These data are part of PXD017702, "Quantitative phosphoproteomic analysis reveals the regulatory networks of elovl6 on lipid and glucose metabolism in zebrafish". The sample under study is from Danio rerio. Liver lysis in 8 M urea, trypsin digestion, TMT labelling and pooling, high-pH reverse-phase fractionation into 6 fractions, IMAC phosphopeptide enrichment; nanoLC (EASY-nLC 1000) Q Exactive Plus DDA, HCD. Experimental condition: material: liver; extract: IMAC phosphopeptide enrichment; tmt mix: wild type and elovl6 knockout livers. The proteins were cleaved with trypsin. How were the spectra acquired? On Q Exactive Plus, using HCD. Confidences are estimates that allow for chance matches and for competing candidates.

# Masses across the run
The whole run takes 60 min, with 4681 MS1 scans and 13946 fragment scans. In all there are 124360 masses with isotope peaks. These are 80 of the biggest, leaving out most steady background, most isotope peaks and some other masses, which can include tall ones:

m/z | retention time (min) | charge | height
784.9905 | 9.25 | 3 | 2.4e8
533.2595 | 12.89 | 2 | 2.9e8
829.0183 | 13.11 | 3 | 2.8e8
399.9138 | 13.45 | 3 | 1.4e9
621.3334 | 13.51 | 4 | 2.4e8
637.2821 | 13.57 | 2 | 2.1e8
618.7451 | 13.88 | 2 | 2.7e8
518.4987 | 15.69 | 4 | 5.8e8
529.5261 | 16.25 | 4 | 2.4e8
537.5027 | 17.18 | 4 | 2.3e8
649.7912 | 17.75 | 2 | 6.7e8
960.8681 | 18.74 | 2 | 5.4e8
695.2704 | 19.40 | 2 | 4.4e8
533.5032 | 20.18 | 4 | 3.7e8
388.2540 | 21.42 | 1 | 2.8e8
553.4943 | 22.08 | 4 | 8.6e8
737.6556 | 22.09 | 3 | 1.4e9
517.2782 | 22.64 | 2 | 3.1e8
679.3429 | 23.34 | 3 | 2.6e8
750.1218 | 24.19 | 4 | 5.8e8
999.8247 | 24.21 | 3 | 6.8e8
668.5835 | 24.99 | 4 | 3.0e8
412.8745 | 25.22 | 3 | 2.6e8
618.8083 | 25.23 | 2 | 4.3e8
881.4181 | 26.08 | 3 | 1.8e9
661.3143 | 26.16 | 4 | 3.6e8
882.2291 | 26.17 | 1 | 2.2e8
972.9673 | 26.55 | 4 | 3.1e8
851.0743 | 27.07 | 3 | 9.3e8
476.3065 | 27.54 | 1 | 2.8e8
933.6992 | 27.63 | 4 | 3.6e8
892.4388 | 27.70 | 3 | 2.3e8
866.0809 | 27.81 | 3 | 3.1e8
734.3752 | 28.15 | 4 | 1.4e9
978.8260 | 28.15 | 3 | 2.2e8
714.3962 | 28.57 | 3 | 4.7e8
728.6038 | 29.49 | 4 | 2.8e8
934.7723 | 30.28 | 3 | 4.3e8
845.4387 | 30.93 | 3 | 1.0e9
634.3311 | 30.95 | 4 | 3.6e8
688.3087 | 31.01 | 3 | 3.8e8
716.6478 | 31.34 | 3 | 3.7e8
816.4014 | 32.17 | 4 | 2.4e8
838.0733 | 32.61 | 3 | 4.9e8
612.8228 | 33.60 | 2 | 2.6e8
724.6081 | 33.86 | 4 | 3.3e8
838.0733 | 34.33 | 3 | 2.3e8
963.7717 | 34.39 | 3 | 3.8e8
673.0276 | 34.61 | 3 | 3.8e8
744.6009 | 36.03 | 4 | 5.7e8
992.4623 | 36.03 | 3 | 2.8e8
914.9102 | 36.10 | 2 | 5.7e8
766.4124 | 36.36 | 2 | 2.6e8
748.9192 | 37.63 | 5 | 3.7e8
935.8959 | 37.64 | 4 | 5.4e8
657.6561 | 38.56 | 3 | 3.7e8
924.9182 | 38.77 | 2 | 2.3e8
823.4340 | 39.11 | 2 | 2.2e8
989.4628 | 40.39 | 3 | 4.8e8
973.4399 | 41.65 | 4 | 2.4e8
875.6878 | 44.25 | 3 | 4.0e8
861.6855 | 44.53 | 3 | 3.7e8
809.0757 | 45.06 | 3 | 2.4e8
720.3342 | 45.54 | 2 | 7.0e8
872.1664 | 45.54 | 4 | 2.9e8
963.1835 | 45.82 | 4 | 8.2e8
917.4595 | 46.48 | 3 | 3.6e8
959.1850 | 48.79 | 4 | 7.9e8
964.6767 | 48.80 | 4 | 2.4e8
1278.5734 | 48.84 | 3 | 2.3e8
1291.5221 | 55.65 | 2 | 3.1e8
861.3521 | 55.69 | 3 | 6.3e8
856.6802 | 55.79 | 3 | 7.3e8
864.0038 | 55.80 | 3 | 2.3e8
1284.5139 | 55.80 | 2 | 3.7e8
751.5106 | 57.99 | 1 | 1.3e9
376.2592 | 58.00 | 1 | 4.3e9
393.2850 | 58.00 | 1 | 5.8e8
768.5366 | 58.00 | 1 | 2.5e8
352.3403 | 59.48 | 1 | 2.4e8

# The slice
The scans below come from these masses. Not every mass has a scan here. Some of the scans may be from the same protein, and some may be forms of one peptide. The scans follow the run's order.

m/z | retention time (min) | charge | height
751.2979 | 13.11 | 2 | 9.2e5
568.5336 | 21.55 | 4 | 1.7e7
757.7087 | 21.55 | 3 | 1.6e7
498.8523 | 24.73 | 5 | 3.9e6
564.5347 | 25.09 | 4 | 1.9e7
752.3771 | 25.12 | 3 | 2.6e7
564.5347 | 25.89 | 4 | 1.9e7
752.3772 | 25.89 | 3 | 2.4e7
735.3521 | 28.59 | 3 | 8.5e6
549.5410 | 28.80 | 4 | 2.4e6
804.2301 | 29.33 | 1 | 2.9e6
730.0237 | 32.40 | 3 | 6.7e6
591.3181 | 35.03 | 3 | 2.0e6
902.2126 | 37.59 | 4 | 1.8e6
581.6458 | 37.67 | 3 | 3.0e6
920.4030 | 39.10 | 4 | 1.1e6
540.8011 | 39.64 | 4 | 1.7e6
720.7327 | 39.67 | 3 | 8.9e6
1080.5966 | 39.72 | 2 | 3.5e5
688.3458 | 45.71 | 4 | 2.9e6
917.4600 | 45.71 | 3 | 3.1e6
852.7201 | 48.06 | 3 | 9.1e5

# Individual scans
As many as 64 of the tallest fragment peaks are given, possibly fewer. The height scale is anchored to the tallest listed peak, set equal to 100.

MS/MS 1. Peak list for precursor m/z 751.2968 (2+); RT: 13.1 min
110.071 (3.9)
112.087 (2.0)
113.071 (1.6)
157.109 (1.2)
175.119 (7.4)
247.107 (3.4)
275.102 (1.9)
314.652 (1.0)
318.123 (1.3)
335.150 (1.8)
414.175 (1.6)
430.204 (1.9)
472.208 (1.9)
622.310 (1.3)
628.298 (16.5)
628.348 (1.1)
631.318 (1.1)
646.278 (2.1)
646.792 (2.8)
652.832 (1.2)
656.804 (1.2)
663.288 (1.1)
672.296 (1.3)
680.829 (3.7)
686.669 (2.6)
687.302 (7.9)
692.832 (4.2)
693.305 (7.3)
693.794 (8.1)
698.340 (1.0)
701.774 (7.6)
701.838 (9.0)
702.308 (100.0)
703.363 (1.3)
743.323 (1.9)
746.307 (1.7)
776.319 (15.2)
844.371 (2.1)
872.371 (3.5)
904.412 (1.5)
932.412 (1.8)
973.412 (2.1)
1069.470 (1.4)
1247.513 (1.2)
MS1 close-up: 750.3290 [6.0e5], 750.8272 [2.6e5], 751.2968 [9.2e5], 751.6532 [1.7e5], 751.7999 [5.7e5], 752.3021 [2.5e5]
Fragment ions: 175.119 [y1 +R], 335.150 [y2 +C[Carbamidomethyl]], 472.208 [y3 +H], 628.298 [y5 +GV], 314.652 [y5^2], 743.323 [y6 +D], 844.371 [y7 +T], 973.412 [y8 +E], 646.792 [y10^2 +YR], 157.109 [y1-H2O], 318.123 [y2-NH3], 414.175 [y7-NH3^2], 275.102 [b2-H3PO4], 776.319 [b6-H3PO4], 932.412 [b8-H3PO4], 1069.470 [b9-H3PO4], 702.308 [parent-H3PO4^2], 110.071 [imm(H)], 112.087 [imm(R-NH3)]
Suggested sequence: [Acetyl]-S[Phospho]YRETDGVHC[Carbamidomethyl]R (0.98)

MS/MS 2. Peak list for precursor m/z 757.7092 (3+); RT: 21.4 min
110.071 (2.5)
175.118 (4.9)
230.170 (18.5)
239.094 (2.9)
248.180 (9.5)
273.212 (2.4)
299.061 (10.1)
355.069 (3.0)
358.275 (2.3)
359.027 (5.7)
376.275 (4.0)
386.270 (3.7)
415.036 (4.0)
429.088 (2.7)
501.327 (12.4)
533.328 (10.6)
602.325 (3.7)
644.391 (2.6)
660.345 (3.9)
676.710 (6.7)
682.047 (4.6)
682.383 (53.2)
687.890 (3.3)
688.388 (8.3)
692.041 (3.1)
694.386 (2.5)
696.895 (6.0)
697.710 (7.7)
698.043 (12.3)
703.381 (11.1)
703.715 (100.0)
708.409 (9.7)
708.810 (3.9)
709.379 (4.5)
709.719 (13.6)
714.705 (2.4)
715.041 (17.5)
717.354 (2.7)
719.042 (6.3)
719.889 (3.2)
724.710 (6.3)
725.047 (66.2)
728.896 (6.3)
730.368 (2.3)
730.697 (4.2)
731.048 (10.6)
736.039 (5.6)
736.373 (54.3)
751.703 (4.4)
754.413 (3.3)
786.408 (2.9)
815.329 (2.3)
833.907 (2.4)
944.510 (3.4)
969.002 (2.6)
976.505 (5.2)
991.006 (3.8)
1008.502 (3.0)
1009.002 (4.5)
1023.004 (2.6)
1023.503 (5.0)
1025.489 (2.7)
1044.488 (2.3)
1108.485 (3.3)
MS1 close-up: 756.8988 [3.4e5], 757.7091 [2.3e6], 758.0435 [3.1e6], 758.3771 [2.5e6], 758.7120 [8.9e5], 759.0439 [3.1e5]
Fragment ions: 376.275 [y1 +K[TMT6plex]], 533.328 [y5^2], 728.896 [y8^2 +EFD], 786.408 [y9^2 +D], 386.270 [b1 +[TMT6plex]-R], 815.329 [b4 +M[Oxidation]S[Phospho]D], 644.391 [y4-CH4SO], 501.327 [y5-CH4SO^2], 696.895 [y8-CH4SO^2], 719.889 [y8-H2O^2], 754.413 [y9-CH4SO^2], 602.325 [b3-H3PO4], 717.354 [b4-H3PO4], 1108.485 [b7-H3PO4], 358.275 [a1], 725.047 [parent-H3PO4^3], 736.373 [parent-CH4SO^3], 751.703 [parent-H2O^3], 230.170 [intact tag]
Suggested sequence: [TMT6plex]-RM[Oxidation]S[Phospho]DEFDK[TMT6plex]GQM[Oxidation]K[TMT6plex] (0.90)

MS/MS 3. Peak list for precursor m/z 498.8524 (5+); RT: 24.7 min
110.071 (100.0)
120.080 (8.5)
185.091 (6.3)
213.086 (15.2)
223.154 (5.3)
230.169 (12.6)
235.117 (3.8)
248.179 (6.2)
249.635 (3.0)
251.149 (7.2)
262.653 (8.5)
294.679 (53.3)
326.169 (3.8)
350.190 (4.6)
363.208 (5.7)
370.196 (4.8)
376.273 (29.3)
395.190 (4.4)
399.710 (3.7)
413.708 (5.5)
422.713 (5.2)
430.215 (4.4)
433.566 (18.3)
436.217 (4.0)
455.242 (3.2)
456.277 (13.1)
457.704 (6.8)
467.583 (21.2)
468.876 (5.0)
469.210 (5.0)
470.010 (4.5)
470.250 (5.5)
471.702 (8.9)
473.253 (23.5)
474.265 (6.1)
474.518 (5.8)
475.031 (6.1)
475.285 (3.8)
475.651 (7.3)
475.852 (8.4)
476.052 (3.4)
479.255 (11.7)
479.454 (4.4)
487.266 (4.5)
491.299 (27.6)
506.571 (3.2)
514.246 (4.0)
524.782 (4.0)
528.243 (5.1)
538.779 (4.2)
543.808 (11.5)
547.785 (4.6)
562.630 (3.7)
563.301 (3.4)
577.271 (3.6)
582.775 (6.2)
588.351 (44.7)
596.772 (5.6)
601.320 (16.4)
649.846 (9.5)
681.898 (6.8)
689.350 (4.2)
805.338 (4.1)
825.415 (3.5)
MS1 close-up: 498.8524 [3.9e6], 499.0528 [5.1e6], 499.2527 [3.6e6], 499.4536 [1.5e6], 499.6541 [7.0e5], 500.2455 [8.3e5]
Fragment ions: 376.273 [y1 +K[TMT6plex]], 491.299 [y2 +D], 588.351 [y3 +P], 294.679 [y3^2], 363.208 [y4^2 +H], 487.266 [y6^2 +FT], 543.808 [y7^2 +L], 601.320 [y8^2 +D], 649.846 [y9^2 +P], 433.566 [y9^3], 479.255 [y10^3 +H], 562.630 [y12^3 +HL], 805.338 [b5], 471.702 [b6^2 +H], 528.243 [b7^2 +L], 596.772 [b8^2 +H], 468.876 [b10^3 +PD], 506.571 [b11^3 +L], 473.253 [b3-H3PO4], 422.713 [b6-H3PO4^2], 547.785 [b8-H3PO4^2], 185.091 [internal PD-CO], 213.086 [internal PD], 223.154 [internal HL-CO], 235.117 [internal PH], 251.149 [internal HL], 326.169 [internal PDL], 110.071 [imm(H)], 120.080 [imm(F)], 230.169 [intact tag], 469.210 [b10^3 13C]
Suggested sequence: [TMT6plex]-SSS[Phospho]PHHLHPDLFTHPDK[TMT6plex] (0.70); alternatively [TMT6plex]-SS[Phospho]SPHHLHPDLFTHPDK[TMT6plex] (0.15); alternatively [TMT6plex]-S[Phospho]SSPHHLHPDLFTHPDK[TMT6plex] (0.10)

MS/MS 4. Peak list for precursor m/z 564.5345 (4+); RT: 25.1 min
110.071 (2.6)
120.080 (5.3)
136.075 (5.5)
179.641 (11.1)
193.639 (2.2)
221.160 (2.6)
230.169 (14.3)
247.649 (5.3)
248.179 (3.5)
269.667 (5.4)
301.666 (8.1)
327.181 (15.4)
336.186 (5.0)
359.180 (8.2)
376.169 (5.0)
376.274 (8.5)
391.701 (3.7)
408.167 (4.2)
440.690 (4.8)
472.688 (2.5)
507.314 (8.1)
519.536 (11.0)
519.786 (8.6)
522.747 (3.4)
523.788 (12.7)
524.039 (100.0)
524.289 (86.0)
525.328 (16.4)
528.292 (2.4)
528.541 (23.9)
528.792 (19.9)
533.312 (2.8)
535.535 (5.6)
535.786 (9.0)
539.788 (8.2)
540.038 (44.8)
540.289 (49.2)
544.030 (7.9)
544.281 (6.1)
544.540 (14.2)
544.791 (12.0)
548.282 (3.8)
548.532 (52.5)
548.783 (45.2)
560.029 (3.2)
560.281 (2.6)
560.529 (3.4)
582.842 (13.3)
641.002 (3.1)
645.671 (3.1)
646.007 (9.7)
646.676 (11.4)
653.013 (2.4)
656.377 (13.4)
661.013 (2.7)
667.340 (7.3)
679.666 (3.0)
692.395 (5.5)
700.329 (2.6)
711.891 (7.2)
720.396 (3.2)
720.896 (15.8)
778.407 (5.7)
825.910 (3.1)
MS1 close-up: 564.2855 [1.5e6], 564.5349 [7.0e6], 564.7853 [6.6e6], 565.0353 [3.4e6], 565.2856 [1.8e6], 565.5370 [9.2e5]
Relative to scan 2, this peptide measures about 16.00 Da lighter. The peaks in common include scan 2's y1. Shifted by that mass, divided by the ion's charge: that scan's y5^2 to 525.328, y8^2 to 720.896, y9^2 to 778.407.
Fragment ions: 376.274 [y1 +K[TMT6plex]], 507.314 [y2 +M], 692.395 [y4 +GQ], 525.328 [y5^2 +K[TMT6plex]], 582.842 [y6^2 +D], 656.377 [y7^2 +F], 720.896 [y8^2 +E], 778.407 [y9^2 +D], 193.639 [b1^2 +[TMT6plex]-R], 408.167 [b4^2 +M[Oxidation]S[Phospho]D], 472.688 [b5^2 +E], 711.891 [y8-H2O^2], 301.666 [b3-H3PO4^2], 359.180 [b4-H3PO4^2], 825.910 [b10-H3PO4^2], 540.038 [parent-H3PO4^4], 548.532 [parent-CH4SO^4], 560.029 [parent-H2O^4], 560.281 [parent-NH3^4], 120.080 [imm(F)], 230.169 [intact tag], 540.289 [parent-H3PO4^4 13C], 548.783 [parent-CH4SO^4 13C], 560.529 [parent-NH3^4 13C]
Suggested sequence: [TMT6plex]-RM[Oxidation]S[Phospho]DEFDK[TMT6plex]GQMK[TMT6plex] (0.99)

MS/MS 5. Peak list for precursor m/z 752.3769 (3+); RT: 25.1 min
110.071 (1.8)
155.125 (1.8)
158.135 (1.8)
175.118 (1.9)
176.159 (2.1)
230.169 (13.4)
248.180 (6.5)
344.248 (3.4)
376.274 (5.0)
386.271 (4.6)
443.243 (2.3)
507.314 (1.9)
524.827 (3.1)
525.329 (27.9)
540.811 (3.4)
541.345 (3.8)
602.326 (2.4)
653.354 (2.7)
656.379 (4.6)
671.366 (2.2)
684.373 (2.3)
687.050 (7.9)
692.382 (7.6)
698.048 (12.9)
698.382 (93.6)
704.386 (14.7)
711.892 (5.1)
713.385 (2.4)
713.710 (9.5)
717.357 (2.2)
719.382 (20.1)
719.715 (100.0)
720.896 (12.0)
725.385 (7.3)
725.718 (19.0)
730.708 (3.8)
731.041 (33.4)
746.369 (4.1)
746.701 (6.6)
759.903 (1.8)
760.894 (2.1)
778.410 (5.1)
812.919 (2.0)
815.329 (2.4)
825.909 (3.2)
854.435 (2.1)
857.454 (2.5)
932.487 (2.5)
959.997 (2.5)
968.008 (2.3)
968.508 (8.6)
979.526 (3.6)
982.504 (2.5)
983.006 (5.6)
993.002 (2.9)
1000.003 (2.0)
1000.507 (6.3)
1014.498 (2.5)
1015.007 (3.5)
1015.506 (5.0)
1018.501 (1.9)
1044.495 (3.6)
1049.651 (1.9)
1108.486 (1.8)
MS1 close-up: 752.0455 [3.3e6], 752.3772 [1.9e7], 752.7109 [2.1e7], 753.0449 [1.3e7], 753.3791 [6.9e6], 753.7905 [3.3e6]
Same neutral mass as scan 4, in a different charge state and at about the same time. Shared peaks include scan 4's y1, y2, y5^2, y7^2, y8^2 and y9^2.
Fragment ions: 376.274 [y1 +K[TMT6plex]], 507.314 [y2 +M], 1049.651 [y5 +K[TMT6plex]GQ], 525.329 [y5^2], 656.379 [y7^2 +FD], 720.896 [y8^2 +E], 778.410 [y9^2 +D], 386.271 [b1 +[TMT6plex]-R], 815.329 [b4 +M[Oxidation]S[Phospho]D], 711.892 [y8-H2O^2], 812.919 [y10-H3PO4^2], 602.326 [b3-H3PO4], 717.357 [b4-H3PO4], 1108.486 [b7-H3PO4], 825.909 [b10-H3PO4^2], 719.715 [parent-H3PO4^3], 731.041 [parent-CH4SO^3], 746.369 [parent-H2O^3], 746.701 [parent-NH3^3], 230.169 [intact tag]
Suggested sequence: [TMT6plex]-RM[Oxidation]S[Phospho]DEFDK[TMT6plex]GQMK[TMT6plex] (0.99)

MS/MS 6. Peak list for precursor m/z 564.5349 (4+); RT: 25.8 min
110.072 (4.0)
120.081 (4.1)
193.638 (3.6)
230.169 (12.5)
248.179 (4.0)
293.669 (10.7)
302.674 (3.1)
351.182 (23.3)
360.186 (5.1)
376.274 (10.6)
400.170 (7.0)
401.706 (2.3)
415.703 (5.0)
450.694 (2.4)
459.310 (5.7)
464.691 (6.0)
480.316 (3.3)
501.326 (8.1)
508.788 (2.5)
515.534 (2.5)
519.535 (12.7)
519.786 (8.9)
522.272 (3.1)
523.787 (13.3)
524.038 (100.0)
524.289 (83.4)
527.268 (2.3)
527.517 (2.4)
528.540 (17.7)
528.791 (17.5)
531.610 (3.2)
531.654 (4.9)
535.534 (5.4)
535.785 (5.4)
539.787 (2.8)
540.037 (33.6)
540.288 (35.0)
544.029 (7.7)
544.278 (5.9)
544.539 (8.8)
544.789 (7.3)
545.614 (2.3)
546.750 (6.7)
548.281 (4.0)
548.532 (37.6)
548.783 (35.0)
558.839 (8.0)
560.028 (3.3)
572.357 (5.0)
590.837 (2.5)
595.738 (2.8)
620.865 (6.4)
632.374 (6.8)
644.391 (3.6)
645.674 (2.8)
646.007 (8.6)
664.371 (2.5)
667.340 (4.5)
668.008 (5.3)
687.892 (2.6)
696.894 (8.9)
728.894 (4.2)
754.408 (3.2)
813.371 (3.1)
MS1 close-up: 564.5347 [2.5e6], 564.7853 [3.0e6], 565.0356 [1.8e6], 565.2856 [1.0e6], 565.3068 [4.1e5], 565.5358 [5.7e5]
Fragment ions: 376.274 [y1 +K[TMT6plex]], 590.837 [y6^2], 664.371 [y7^2 +F], 728.894 [y8^2 +E], 193.638 [b1^2 +[TMT6plex]-R], 400.170 [b4^2 +MS[Phospho]D], 464.691 [b5^2 +E], 595.738 [b7^2 +FD], 459.310 [y2-CH4SO], 644.391 [y4-CH4SO], 558.839 [y6-CH4SO^2], 632.374 [y7-CH4SO^2], 696.894 [y8-CH4SO^2], 293.669 [b3-H3PO4^2], 351.182 [b4-H3PO4^2], 415.703 [b5-H3PO4^2], 546.750 [b7-H3PO4^2], 540.037 [parent-H3PO4^4], 548.532 [parent-CH4SO^4], 560.028 [parent-H2O^4], 120.081 [imm(F)], 230.169 [intact tag], 540.288 [parent-H3PO4^4 13C], 548.783 [parent-CH4SO^4 13C]
Suggested sequence: [TMT6plex]-RMS[Phospho]DEFDK[TMT6plex]GQM[Oxidation]K[TMT6plex] (0.99)

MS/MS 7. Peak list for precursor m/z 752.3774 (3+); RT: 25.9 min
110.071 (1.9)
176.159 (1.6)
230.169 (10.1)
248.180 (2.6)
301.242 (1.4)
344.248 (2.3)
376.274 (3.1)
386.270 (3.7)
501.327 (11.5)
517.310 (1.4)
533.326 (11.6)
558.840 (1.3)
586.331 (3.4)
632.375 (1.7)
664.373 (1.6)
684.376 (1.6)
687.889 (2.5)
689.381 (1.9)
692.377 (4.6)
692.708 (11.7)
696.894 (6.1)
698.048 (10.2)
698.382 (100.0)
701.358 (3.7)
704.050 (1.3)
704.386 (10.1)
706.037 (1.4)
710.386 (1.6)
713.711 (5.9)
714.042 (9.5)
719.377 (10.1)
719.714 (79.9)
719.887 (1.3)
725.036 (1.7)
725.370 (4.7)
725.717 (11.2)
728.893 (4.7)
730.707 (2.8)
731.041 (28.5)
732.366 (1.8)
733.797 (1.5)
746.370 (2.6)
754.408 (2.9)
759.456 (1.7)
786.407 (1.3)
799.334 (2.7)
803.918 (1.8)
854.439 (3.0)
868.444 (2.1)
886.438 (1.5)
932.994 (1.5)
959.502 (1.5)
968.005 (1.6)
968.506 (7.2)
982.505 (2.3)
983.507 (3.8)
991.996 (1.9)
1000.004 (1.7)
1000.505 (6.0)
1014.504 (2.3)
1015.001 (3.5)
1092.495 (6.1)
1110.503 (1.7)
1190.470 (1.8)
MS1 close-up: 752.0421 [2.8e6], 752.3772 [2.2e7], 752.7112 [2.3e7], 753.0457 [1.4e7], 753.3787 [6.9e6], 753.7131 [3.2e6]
The same neutral mass as scan 6, in a different charge state and at about the same time. Recurring here: that scan's y1, y7^2 and y8^2.
Fragment ions: 376.274 [y1 +K[TMT6plex]], 533.326 [y5^2], 664.373 [y7^2 +FD], 728.893 [y8^2 +E], 786.407 [y9^2 +D], 386.270 [b1 +[TMT6plex]-R], 517.310 [b2 +M], 799.334 [b4 +S[Phospho]D], 1190.470 [b7 +EFD], 501.327 [y5-CH4SO^2], 632.375 [y7-CH4SO^2], 696.894 [y8-CH4SO^2], 719.887 [y8-H2O^2], 754.408 [y9-CH4SO^2], 886.438 [y11-H3PO4^2], 586.331 [b3-H3PO4], 701.358 [b4-H3PO4], 1092.495 [b7-H3PO4], 719.714 [parent-H3PO4^3], 731.041 [parent-CH4SO^3], 746.370 [parent-H2O^3], 230.169 [intact tag]
Suggested sequence: [TMT6plex]-RMS[Phospho]DEFDK[TMT6plex]GQM[Oxidation]K[TMT6plex] (0.99)

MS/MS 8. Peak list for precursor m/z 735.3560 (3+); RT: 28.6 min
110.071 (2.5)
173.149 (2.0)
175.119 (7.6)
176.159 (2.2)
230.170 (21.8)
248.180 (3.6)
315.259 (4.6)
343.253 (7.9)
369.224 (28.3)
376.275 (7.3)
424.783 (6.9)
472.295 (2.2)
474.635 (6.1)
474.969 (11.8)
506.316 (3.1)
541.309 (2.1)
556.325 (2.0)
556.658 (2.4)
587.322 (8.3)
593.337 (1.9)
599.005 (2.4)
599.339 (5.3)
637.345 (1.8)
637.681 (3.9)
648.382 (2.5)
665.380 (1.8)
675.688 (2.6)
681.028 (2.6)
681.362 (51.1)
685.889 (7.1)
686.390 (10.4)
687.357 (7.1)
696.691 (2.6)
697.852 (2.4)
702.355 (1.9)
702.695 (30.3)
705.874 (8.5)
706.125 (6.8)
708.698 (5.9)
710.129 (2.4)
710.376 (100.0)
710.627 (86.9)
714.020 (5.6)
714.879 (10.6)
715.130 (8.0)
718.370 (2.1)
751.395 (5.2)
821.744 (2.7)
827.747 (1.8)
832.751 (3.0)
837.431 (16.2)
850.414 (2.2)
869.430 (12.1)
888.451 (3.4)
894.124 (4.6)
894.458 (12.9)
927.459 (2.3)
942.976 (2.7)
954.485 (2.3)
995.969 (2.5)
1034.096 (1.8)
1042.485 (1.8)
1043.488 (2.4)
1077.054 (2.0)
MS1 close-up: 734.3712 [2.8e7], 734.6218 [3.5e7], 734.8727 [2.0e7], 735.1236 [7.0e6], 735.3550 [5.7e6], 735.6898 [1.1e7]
Fragment ions: 175.119 [y1 +R], 369.224 [y3 +PP], 343.253 [b1 +[TMT6plex]-L], 506.316 [b2 +Y], 954.485 [b8], 648.382 [y6-H3PO4], 869.430 [b16-H3PO4^2], 315.259 [a1], 702.695 [parent-H3PO4^3], 714.020 [parent-CH4SO^3], 230.170 [intact tag]
Suggested sequence: [TMT6plex]-LYYGGGGGM[Oxidation]GSGRPVT[Phospho]PPR (0.85); alternatively something unlisted (0.15)

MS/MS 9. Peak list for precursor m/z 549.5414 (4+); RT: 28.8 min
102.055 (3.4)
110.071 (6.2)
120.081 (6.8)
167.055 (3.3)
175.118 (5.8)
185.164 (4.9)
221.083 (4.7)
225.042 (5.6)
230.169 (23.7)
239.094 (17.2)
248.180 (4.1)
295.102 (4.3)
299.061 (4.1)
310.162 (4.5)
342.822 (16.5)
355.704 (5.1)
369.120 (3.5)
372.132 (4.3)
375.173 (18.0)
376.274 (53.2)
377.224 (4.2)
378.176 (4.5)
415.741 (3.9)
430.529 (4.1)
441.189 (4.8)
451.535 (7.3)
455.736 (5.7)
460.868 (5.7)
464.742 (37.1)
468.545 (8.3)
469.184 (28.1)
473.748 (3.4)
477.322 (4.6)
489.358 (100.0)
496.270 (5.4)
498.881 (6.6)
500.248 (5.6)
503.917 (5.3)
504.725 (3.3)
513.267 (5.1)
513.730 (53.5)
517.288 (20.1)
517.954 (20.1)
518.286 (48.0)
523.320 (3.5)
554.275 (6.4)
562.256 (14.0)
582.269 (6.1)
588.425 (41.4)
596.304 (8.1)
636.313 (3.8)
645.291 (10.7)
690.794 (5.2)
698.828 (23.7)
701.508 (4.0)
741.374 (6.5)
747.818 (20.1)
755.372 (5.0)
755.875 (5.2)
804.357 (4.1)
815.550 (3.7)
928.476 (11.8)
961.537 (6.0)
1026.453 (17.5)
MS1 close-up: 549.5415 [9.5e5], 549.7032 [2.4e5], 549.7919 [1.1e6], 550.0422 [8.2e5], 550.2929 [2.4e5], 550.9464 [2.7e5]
Fragment ions: 376.274 [y1 +K[TMT6plex]], 489.358 [y2 +L], 588.425 [y3 +V], 701.508 [y4 +L], 815.550 [y5 +N], 1026.453 [b6], 513.730 [b6^2], 342.822 [b6^3], 562.256 [b7^2 +P], 375.173 [b7^3], 690.794 [b9^2 +PC[Carbamidomethyl]], 460.868 [b9^3], 747.818 [b10^2 +N], 498.881 [b10^3], 804.357 [b11^2 +L], 928.476 [b6-H3PO4], 464.742 [b6-H3PO4^2], 504.725 [b6-H2O^2], 513.267 [b7-H3PO4^2], 698.828 [b10-H3PO4^2], 755.372 [b11-H3PO4^2], 372.132 [internal PC[Carbamidomethyl]N], 469.184 [internal PPC[Carbamidomethyl]N], 582.269 [internal PPC[Carbamidomethyl]NL], 230.169 [intact tag], 755.875 [b11-H3PO4^2 13C]
Suggested sequence: [TMT6plex]-RSS[Phospho]RDDPPC[Carbamidomethyl]NLVLK[TMT6plex] (0.50); alternatively [TMT6plex]-RS[Phospho]SRDDPPC[Carbamidomethyl]NLVLK[TMT6plex] (0.50)

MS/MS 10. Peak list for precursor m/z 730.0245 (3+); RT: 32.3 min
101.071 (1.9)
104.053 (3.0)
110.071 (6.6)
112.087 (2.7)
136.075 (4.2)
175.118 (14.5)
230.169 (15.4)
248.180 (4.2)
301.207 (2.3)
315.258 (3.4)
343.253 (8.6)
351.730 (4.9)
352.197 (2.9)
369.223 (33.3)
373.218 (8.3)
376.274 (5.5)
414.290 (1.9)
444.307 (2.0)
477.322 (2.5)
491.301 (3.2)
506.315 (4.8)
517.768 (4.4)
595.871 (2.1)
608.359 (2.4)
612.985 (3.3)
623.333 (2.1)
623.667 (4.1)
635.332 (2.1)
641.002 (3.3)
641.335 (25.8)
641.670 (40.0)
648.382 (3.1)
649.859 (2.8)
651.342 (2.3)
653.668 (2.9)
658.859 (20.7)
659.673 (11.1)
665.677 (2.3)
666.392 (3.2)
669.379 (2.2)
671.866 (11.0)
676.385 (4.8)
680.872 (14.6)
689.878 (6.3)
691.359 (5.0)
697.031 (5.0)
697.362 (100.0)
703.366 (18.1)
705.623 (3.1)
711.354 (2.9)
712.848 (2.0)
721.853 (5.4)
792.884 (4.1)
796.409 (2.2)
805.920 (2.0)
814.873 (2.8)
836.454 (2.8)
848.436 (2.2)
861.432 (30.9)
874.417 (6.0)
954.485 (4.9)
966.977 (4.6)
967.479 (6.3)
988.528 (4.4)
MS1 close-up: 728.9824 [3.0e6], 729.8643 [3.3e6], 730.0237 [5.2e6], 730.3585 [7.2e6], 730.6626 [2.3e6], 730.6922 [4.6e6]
Against scan 8, this peptide measures about 15.99 Da lighter. Shared peaks include that scan's b1, b2, b8, y1 and y3.
Fragment ions: 175.118 [y1 +R], 369.223 [y3 +PP], 343.253 [b1 +[TMT6plex]-L], 506.315 [b2 +Y], 669.379 [b3 +Y], 954.485 [b8], 721.853 [b13^2], 352.197 [y3-NH3], 648.382 [y6-H3PO4], 711.354 [y16-H3PO4^2], 792.884 [y17-H3PO4^2], 874.417 [y18-H3PO4^2], 712.848 [b13-H2O^2], 861.432 [b16-H3PO4^2], 315.258 [a1], 697.362 [parent-H3PO4^3], 104.053 [imm(M)], 112.087 [imm(R-NH3)], 136.075 [imm(Y)], 230.169 [intact tag]
Suggested sequence: [TMT6plex]-LYYGGGGGMGSGRPVT[Phospho]PPR (0.60); alternatively [TMT6plex]-LYYGGGGGMGS[Phospho]GRPVTPPR (0.30)

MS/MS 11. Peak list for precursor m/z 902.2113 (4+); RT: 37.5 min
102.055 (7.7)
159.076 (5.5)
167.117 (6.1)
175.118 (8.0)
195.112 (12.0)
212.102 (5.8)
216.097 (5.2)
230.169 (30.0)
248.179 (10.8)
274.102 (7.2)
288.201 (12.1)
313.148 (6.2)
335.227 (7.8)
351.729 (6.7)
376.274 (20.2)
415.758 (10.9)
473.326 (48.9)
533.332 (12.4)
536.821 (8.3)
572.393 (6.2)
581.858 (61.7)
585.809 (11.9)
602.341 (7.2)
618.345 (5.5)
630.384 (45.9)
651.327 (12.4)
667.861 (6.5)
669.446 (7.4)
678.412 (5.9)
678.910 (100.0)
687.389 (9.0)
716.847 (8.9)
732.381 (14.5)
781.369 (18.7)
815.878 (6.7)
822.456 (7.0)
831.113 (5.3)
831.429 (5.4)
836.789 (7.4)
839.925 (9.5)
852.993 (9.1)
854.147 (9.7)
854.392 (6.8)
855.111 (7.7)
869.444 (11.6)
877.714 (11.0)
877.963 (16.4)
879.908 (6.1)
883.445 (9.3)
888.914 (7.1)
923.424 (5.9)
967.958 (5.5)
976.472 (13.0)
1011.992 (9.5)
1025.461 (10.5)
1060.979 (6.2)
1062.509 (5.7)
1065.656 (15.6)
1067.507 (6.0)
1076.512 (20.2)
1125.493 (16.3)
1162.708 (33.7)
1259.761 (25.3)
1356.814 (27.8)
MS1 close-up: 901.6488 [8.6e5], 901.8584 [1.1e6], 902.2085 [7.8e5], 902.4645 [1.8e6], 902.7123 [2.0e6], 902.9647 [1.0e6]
Fragment ions: 175.118 [y1 +R], 288.201 [y2 +L], 1065.656 [y7], 533.332 [y7^2], 1162.708 [y8 +P], 581.858 [y8^2], 1259.761 [y9 +P], 630.384 [y9^2], 1356.814 [y10 +P], 678.910 [y10^2], 585.809 [b6^2], 651.327 [b7^2 +M], 716.847 [b8^2 +M], 781.369 [b9^2 +E], 888.914 [b11^2 +SQ], 1025.461 [b14^2 +SAD], 1060.979 [b15^2 +A], 1125.493 [b16^2 +E], 415.758 [b4-H3PO4^2], 536.821 [b6-H3PO4^2], 602.341 [b7-H3PO4^2], 667.861 [b8-H3PO4^2], 732.381 [b9-H3PO4^2], 815.878 [b10-H2O^2], 839.925 [b11-H3PO4^2], 879.908 [b11-H2O^2], 883.445 [b12-H3PO4^2], 923.424 [b12-H2O^2], 976.472 [b14-H3PO4^2], 1011.992 [b15-H3PO4^2], 1076.512 [b16-H3PO4^2], 877.714 [parent-H3PO4^4], 159.076 [internal SA], 167.117 [internal PP-CO], 195.112 [internal PP], 216.097 [internal SQ], 274.102 [internal SAD], 102.055 [imm(E)], 230.169 [intact tag], 877.963 [parent-H3PO4^4 13C]
Suggested sequence: [TMT6plex]-S[Phospho]K[TMT6plex]SSLEMMESQSADAEPPPPPK[TMT6plex]PELR (0.75); alternatively [TMT6plex]-SK[TMT6plex]SS[Phospho]LEMMESQSADAEPPPPPK[TMT6plex]PELR (0.15); alternatively [TMT6plex]-SK[TMT6plex]S[Phospho]SLEMMESQSADAEPPPPPK[TMT6plex]PELR (0.10)

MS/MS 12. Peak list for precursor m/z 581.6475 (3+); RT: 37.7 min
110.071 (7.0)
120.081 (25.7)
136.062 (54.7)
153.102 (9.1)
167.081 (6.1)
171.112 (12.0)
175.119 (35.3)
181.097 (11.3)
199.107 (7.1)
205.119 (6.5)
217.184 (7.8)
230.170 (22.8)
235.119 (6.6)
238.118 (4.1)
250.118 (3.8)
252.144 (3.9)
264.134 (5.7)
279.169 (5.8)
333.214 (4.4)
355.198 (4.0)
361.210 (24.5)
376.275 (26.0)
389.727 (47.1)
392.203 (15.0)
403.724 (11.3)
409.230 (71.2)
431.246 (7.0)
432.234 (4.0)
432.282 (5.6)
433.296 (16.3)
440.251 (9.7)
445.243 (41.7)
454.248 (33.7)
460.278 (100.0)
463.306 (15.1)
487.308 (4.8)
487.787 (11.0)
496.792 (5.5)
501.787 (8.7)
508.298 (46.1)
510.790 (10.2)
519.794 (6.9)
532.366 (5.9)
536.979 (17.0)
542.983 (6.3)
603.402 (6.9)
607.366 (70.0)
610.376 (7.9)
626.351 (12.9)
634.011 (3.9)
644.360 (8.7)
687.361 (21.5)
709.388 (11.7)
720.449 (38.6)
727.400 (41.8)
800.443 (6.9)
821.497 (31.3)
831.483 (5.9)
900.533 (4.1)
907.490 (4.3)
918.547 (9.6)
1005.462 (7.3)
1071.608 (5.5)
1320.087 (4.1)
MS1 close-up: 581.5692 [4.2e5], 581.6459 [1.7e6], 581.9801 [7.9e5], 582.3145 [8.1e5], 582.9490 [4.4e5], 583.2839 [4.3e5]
Fragment ions: 175.119 [y1 +R], 409.230 [y3 +PH], 205.119 [y3^2], 508.298 [y4 +V], 607.366 [y5 +V], 720.449 [y6 +L], 821.497 [y7 +T], 918.547 [y8 +P], 361.210 [b1 +[TMT6plex]-M], 460.278 [b2 +V], 644.360 [b4 +PS], 392.203 [y3-NH3], 900.533 [y8-H2O], 626.351 [b4-H2O], 727.400 [b5-H3PO4], 1005.462 [b7-H2O], 333.214 [a1], 432.282 [a2], 171.112 [internal PT-CO], 181.097 [internal PT-H2O], 199.107 [internal PT], 235.119 [internal PH], 110.071 [imm(H)], 230.170 [intact tag]
Suggested sequence: [TMT6plex]-MVPST[Phospho]PTLVVPHR (0.90); alternatively [TMT6plex]-MVPS[Phospho]TPTLVVPHR (0.10)

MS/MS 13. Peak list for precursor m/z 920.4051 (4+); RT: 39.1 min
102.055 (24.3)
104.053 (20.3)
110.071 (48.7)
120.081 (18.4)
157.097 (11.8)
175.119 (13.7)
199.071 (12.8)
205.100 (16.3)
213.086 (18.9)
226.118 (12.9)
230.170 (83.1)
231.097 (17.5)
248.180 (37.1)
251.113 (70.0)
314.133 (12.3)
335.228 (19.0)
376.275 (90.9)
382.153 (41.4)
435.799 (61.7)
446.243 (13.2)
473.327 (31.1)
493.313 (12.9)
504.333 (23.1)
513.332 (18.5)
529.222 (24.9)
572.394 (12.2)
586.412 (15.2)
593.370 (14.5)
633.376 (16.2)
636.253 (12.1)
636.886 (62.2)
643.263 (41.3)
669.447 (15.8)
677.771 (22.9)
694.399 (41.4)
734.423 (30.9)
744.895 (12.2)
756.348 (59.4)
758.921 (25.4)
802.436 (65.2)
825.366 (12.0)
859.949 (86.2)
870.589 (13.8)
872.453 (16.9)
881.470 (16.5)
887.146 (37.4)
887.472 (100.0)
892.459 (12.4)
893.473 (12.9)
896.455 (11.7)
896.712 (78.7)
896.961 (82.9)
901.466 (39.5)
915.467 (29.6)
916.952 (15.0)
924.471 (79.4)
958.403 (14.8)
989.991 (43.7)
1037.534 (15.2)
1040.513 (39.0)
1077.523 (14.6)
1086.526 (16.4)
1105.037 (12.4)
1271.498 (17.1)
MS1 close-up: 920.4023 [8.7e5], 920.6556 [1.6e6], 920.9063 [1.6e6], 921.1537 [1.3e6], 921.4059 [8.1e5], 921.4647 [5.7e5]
Fragment ions: 376.275 [y1 +K[TMT6plex]], 513.332 [y2 +H], 870.589 [y3 +K[TMT6plex]], 435.799 [y3^2], 493.313 [y4^2 +D], 593.370 [y6^2 +SL], 636.886 [y7^2 +S], 694.399 [y8^2 +D], 758.921 [y9^2 +E], 802.436 [y10^2 +S], 859.949 [y11^2 +D], 924.471 [y12^2 +E], 989.991 [y13^2 +M], 1040.513 [y14^2 +T], 1105.037 [y15^2 +E], 251.113 [b2 +[Acetyl]-AH], 382.153 [b3 +M], 529.222 [b4 +F], 643.263 [b5 +N], 756.348 [b6 +I], 958.403 [b8 +SD], 915.467 [y12-H2O^2], 825.366 [b7-H2O], 1271.498 [b11-H3PO4], 636.253 [b11-H3PO4^2], 213.086 [internal ET-H2O], 231.097 [internal ET], 102.055 [imm(E)], 104.053 [imm(M)], 110.071 [imm(H)], 120.081 [imm(F)], 230.170 [intact tag]
Suggested sequence: [Acetyl]-AHMFNISDDS[Phospho]ETETMEDSEDSSLDK[TMT6plex]HK[TMT6plex] (0.85); alternatively [Acetyl]-AHMFNIS[Phospho]DDSETETMEDSEDSSLDK[TMT6plex]HK[TMT6plex] (0.10)

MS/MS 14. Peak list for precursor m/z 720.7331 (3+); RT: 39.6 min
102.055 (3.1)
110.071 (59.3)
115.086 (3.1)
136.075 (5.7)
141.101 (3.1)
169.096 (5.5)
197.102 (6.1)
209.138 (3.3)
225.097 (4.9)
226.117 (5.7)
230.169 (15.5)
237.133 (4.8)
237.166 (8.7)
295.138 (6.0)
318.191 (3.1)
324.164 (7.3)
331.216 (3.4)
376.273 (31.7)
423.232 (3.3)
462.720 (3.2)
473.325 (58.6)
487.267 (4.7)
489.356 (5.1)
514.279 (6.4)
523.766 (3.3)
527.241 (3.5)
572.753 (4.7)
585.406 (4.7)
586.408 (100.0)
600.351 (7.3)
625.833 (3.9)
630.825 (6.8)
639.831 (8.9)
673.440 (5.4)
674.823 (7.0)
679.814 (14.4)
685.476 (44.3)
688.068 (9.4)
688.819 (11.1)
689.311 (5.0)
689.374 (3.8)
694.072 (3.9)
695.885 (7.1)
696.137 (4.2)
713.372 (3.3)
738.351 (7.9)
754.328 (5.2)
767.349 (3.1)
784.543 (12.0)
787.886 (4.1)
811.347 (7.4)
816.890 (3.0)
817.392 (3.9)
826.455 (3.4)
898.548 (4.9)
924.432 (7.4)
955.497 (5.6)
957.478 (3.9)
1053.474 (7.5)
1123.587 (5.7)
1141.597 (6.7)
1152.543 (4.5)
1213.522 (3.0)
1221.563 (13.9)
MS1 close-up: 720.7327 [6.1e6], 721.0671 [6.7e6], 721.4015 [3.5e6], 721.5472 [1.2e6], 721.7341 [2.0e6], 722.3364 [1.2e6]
Fragment ions: 376.273 [y1 +K[TMT6plex]], 489.356 [y2 +I], 586.408 [y3 +P], 685.476 [y4 +V], 784.543 [y5 +V], 331.216 [b1 +[TMT6plex]-T], 754.328 [b5], 811.347 [b6 +G], 924.432 [b7 +I], 1053.474 [b8 +E], 1152.543 [b9 +V], 688.819 [b11^2 +SH], 738.351 [b12^2 +V], 787.886 [b13^2 +V], 514.279 [b3-H3PO4], 713.372 [b6-H3PO4], 826.455 [b7-H3PO4], 955.497 [b8-H3PO4], 1141.597 [b10-H3PO4], 1221.563 [b10-H2O], 639.831 [b11-H3PO4^2], 679.814 [b11-H2O^2], 688.068 [parent-H3PO4^3], 197.102 [internal SH-CO], 209.138 [internal HV-CO], 225.097 [internal SH], 237.133 [internal HV], 324.164 [internal VSH], 423.232 [internal VSHV], 102.055 [imm(E)], 110.071 [imm(H)], 230.169 [intact tag]
Suggested sequence: [TMT6plex]-TNS[Phospho]AAGIEVSHVVPIK[TMT6plex] (0.95)

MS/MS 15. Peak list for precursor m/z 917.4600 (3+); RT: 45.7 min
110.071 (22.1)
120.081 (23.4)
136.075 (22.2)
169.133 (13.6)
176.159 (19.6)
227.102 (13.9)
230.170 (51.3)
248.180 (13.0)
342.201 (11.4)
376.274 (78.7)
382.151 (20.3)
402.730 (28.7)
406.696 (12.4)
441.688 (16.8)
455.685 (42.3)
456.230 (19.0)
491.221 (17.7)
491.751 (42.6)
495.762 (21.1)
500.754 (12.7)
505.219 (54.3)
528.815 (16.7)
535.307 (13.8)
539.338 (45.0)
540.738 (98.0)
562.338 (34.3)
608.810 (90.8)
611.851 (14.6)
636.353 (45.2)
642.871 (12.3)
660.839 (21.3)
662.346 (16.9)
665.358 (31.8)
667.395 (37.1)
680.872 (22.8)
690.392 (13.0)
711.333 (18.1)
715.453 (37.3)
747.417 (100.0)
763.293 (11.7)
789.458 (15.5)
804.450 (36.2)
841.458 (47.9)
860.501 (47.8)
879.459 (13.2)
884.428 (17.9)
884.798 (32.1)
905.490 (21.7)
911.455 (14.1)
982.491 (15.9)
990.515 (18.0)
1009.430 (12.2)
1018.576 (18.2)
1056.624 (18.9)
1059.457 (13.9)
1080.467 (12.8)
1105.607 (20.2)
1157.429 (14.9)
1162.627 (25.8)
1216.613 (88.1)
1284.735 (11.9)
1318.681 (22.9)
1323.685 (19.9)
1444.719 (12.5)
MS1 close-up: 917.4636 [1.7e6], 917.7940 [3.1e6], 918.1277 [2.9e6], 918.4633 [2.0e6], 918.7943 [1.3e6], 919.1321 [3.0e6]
Fragment ions: 376.274 [y1 +K[TMT6plex]], 539.338 [y2 +Y], 667.395 [y3 +Q], 804.450 [y4 +H], 402.730 [y4^2], 990.515 [y6 +GE], 495.762 [y6^2], 1216.613 [y8 +PE], 608.810 [y8^2], 665.358 [y9^2 +L], 1444.719 [y10 +D], 763.293 [b4], 382.151 [b4^2], 455.685 [b5^2 +F], 1009.430 [b6 +V], 505.219 [b6^2], 1080.467 [b7 +A], 540.738 [b7^2], 711.333 [b10^2 +ILD], 406.696 [b5-H3PO4^2], 456.230 [b6-H3PO4^2], 982.491 [b7-H3PO4], 491.751 [b7-H3PO4^2], 1323.685 [b10-H3PO4], 662.346 [b10-H3PO4^2], 884.798 [parent-H3PO4^3], 911.455 [parent-H2O^3], 227.102 [internal PE], 342.201 [internal ILD], 110.071 [imm(H)], 120.081 [imm(F)], 136.075 [imm(Y)], 230.170 [intact tag]
Suggested sequence: [TMT6plex]-S[Phospho]HNDFVAILDLPEGEHQYK[TMT6plex] (0.99)

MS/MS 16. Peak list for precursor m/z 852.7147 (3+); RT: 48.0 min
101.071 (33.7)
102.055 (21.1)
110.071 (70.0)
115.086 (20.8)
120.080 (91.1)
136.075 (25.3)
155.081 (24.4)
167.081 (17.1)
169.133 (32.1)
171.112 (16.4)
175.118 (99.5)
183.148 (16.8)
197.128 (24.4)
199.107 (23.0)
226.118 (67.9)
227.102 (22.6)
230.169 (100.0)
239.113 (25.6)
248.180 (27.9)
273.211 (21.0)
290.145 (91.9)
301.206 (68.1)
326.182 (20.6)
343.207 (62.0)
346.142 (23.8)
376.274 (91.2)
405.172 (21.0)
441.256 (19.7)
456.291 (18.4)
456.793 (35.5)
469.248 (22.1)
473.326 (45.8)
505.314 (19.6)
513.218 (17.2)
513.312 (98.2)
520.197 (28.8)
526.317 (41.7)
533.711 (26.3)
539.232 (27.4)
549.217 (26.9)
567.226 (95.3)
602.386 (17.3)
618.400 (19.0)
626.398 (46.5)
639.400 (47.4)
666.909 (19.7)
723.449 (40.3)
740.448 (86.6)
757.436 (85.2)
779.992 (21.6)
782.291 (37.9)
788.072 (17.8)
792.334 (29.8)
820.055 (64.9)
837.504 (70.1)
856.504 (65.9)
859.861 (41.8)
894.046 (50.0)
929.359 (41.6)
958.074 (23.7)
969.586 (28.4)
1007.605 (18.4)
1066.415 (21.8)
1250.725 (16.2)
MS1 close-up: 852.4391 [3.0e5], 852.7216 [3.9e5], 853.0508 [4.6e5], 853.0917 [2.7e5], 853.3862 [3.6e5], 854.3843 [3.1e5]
Fragment ions: 175.118 [y1 +R], 290.145 [y2 +D], 405.172 [y3 +D], 520.197 [y4 +D], 782.291 [y6 +FD], 929.359 [y7 +F], 1066.415 [y8 +H], 533.711 [y8^2], 301.206 [b1 +[TMT6plex]-A], 526.317 [b3 +PQ], 639.400 [b4 +L], 740.448 [b5 +T], 837.504 [b6 +P], 1007.605 [b8 +GI], 859.861 [y15-H3PO4^2], 273.211 [a1], 820.055 [parent-H3PO4^3], 101.071 [imm(Q)], 110.071 [imm(H)], 120.080 [imm(F)], 230.169 [intact tag]
Suggested sequence: [TMT6plex]-APQLTPGIGS[Phospho]MQHFFDDDDR (0.90)

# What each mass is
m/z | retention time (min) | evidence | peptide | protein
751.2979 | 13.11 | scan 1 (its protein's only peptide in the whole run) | [Acetyl]-S[Phospho]YRETDGVHC[Carbamidomethyl]R | Uncharacterized protein LOC450029 (A0A2R8RJF7) (rests on one peptide)
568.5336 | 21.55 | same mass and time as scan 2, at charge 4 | [TMT6plex]-RM[Oxidation]S[Phospho]DEFDK[TMT6plex]GQM[Oxidation]K[TMT6plex] | badb
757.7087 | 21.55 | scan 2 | [TMT6plex]-RM[Oxidation]S[Phospho]DEFDK[TMT6plex]GQM[Oxidation]K[TMT6plex] | badb
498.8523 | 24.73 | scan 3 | [TMT6plex]-SSS[Phospho]PHHLHPDLFTHPDK[TMT6plex] (site uncertain) | arhgef18a
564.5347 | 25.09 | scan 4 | [TMT6plex]-RM[Oxidation]S[Phospho]DEFDK[TMT6plex]GQMK[TMT6plex] | badb
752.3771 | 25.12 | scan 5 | [TMT6plex]-RM[Oxidation]S[Phospho]DEFDK[TMT6plex]GQMK[TMT6plex] | badb
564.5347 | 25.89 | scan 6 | [TMT6plex]-RMS[Phospho]DEFDK[TMT6plex]GQM[Oxidation]K[TMT6plex] | badb
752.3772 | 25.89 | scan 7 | [TMT6plex]-RMS[Phospho]DEFDK[TMT6plex]GQM[Oxidation]K[TMT6plex] | badb
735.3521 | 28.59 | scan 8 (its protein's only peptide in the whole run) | [TMT6plex]-LYYGGGGGM[Oxidation]GSGRPVT[Phospho]PPR | ppp1caa (rests on one peptide)
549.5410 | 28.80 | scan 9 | [TMT6plex]-RSS[Phospho]RDDPPC[Carbamidomethyl]NLVLK[TMT6plex] (site uncertain) | trim35-45
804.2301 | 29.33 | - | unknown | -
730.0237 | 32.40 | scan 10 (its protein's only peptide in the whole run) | [TMT6plex]-LYYGGGGGMGSGRPVT[Phospho]PPR (site uncertain) | ppp1caa (rests on one peptide)
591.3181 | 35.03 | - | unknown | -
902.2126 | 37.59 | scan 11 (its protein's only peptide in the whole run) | [TMT6plex]-S[Phospho]K[TMT6plex]SSLEMMESQSADAEPPPPPK[TMT6plex]PELR (site uncertain) | zdhhc5a (rests on one peptide)
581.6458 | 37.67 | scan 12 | [TMT6plex]-MVPST[Phospho]PTLVVPHR (site uncertain) | tpra
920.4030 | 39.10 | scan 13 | [Acetyl]-AHMFNISDDS[Phospho]ETETMEDSEDSSLDK[TMT6plex]HK[TMT6plex] (site uncertain) | badb
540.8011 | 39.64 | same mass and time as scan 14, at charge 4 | [TMT6plex]-TNS[Phospho]AAGIEVSHVVPIK[TMT6plex] | arhgef18a
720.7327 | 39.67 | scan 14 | [TMT6plex]-TNS[Phospho]AAGIEVSHVVPIK[TMT6plex] | arhgef18a
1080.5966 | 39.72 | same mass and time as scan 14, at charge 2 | [TMT6plex]-TNS[Phospho]AAGIEVSHVVPIK[TMT6plex] | arhgef18a
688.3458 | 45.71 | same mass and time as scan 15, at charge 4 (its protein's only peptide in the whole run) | [TMT6plex]-S[Phospho]HNDFVAILDLPEGEHQYK[TMT6plex] | prkab2 (rests on one peptide)
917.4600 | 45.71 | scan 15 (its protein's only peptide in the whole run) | [TMT6plex]-S[Phospho]HNDFVAILDLPEGEHQYK[TMT6plex] | prkab2 (rests on one peptide)
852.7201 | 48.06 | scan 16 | [TMT6plex]-APQLTPGIGS[Phospho]MQHFFDDDDR | tpra

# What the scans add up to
- Scans 2, 4, 5, 6, 7 and 13: 2 peptides of BCL2 associated agonist of cell death b isoform X1 (badb, A0AC58G053). These scans cover residues 2-28 and 101-112 of its 147 residues.
- Scans 3 and 14: 2 peptides of Rho/rac guanine nucleotide exchange factor (GEF) 18a (arhgef18a, A0ACD6B6M1). These scans cover residues 846-861 and 875-891 of its 940 residues.
- Scans 12 and 16: 2 peptides of Nucleoprotein TPR (tpra, A0A8M3AQ68). These scans cover residues 2103-2135 of its 2350 residues.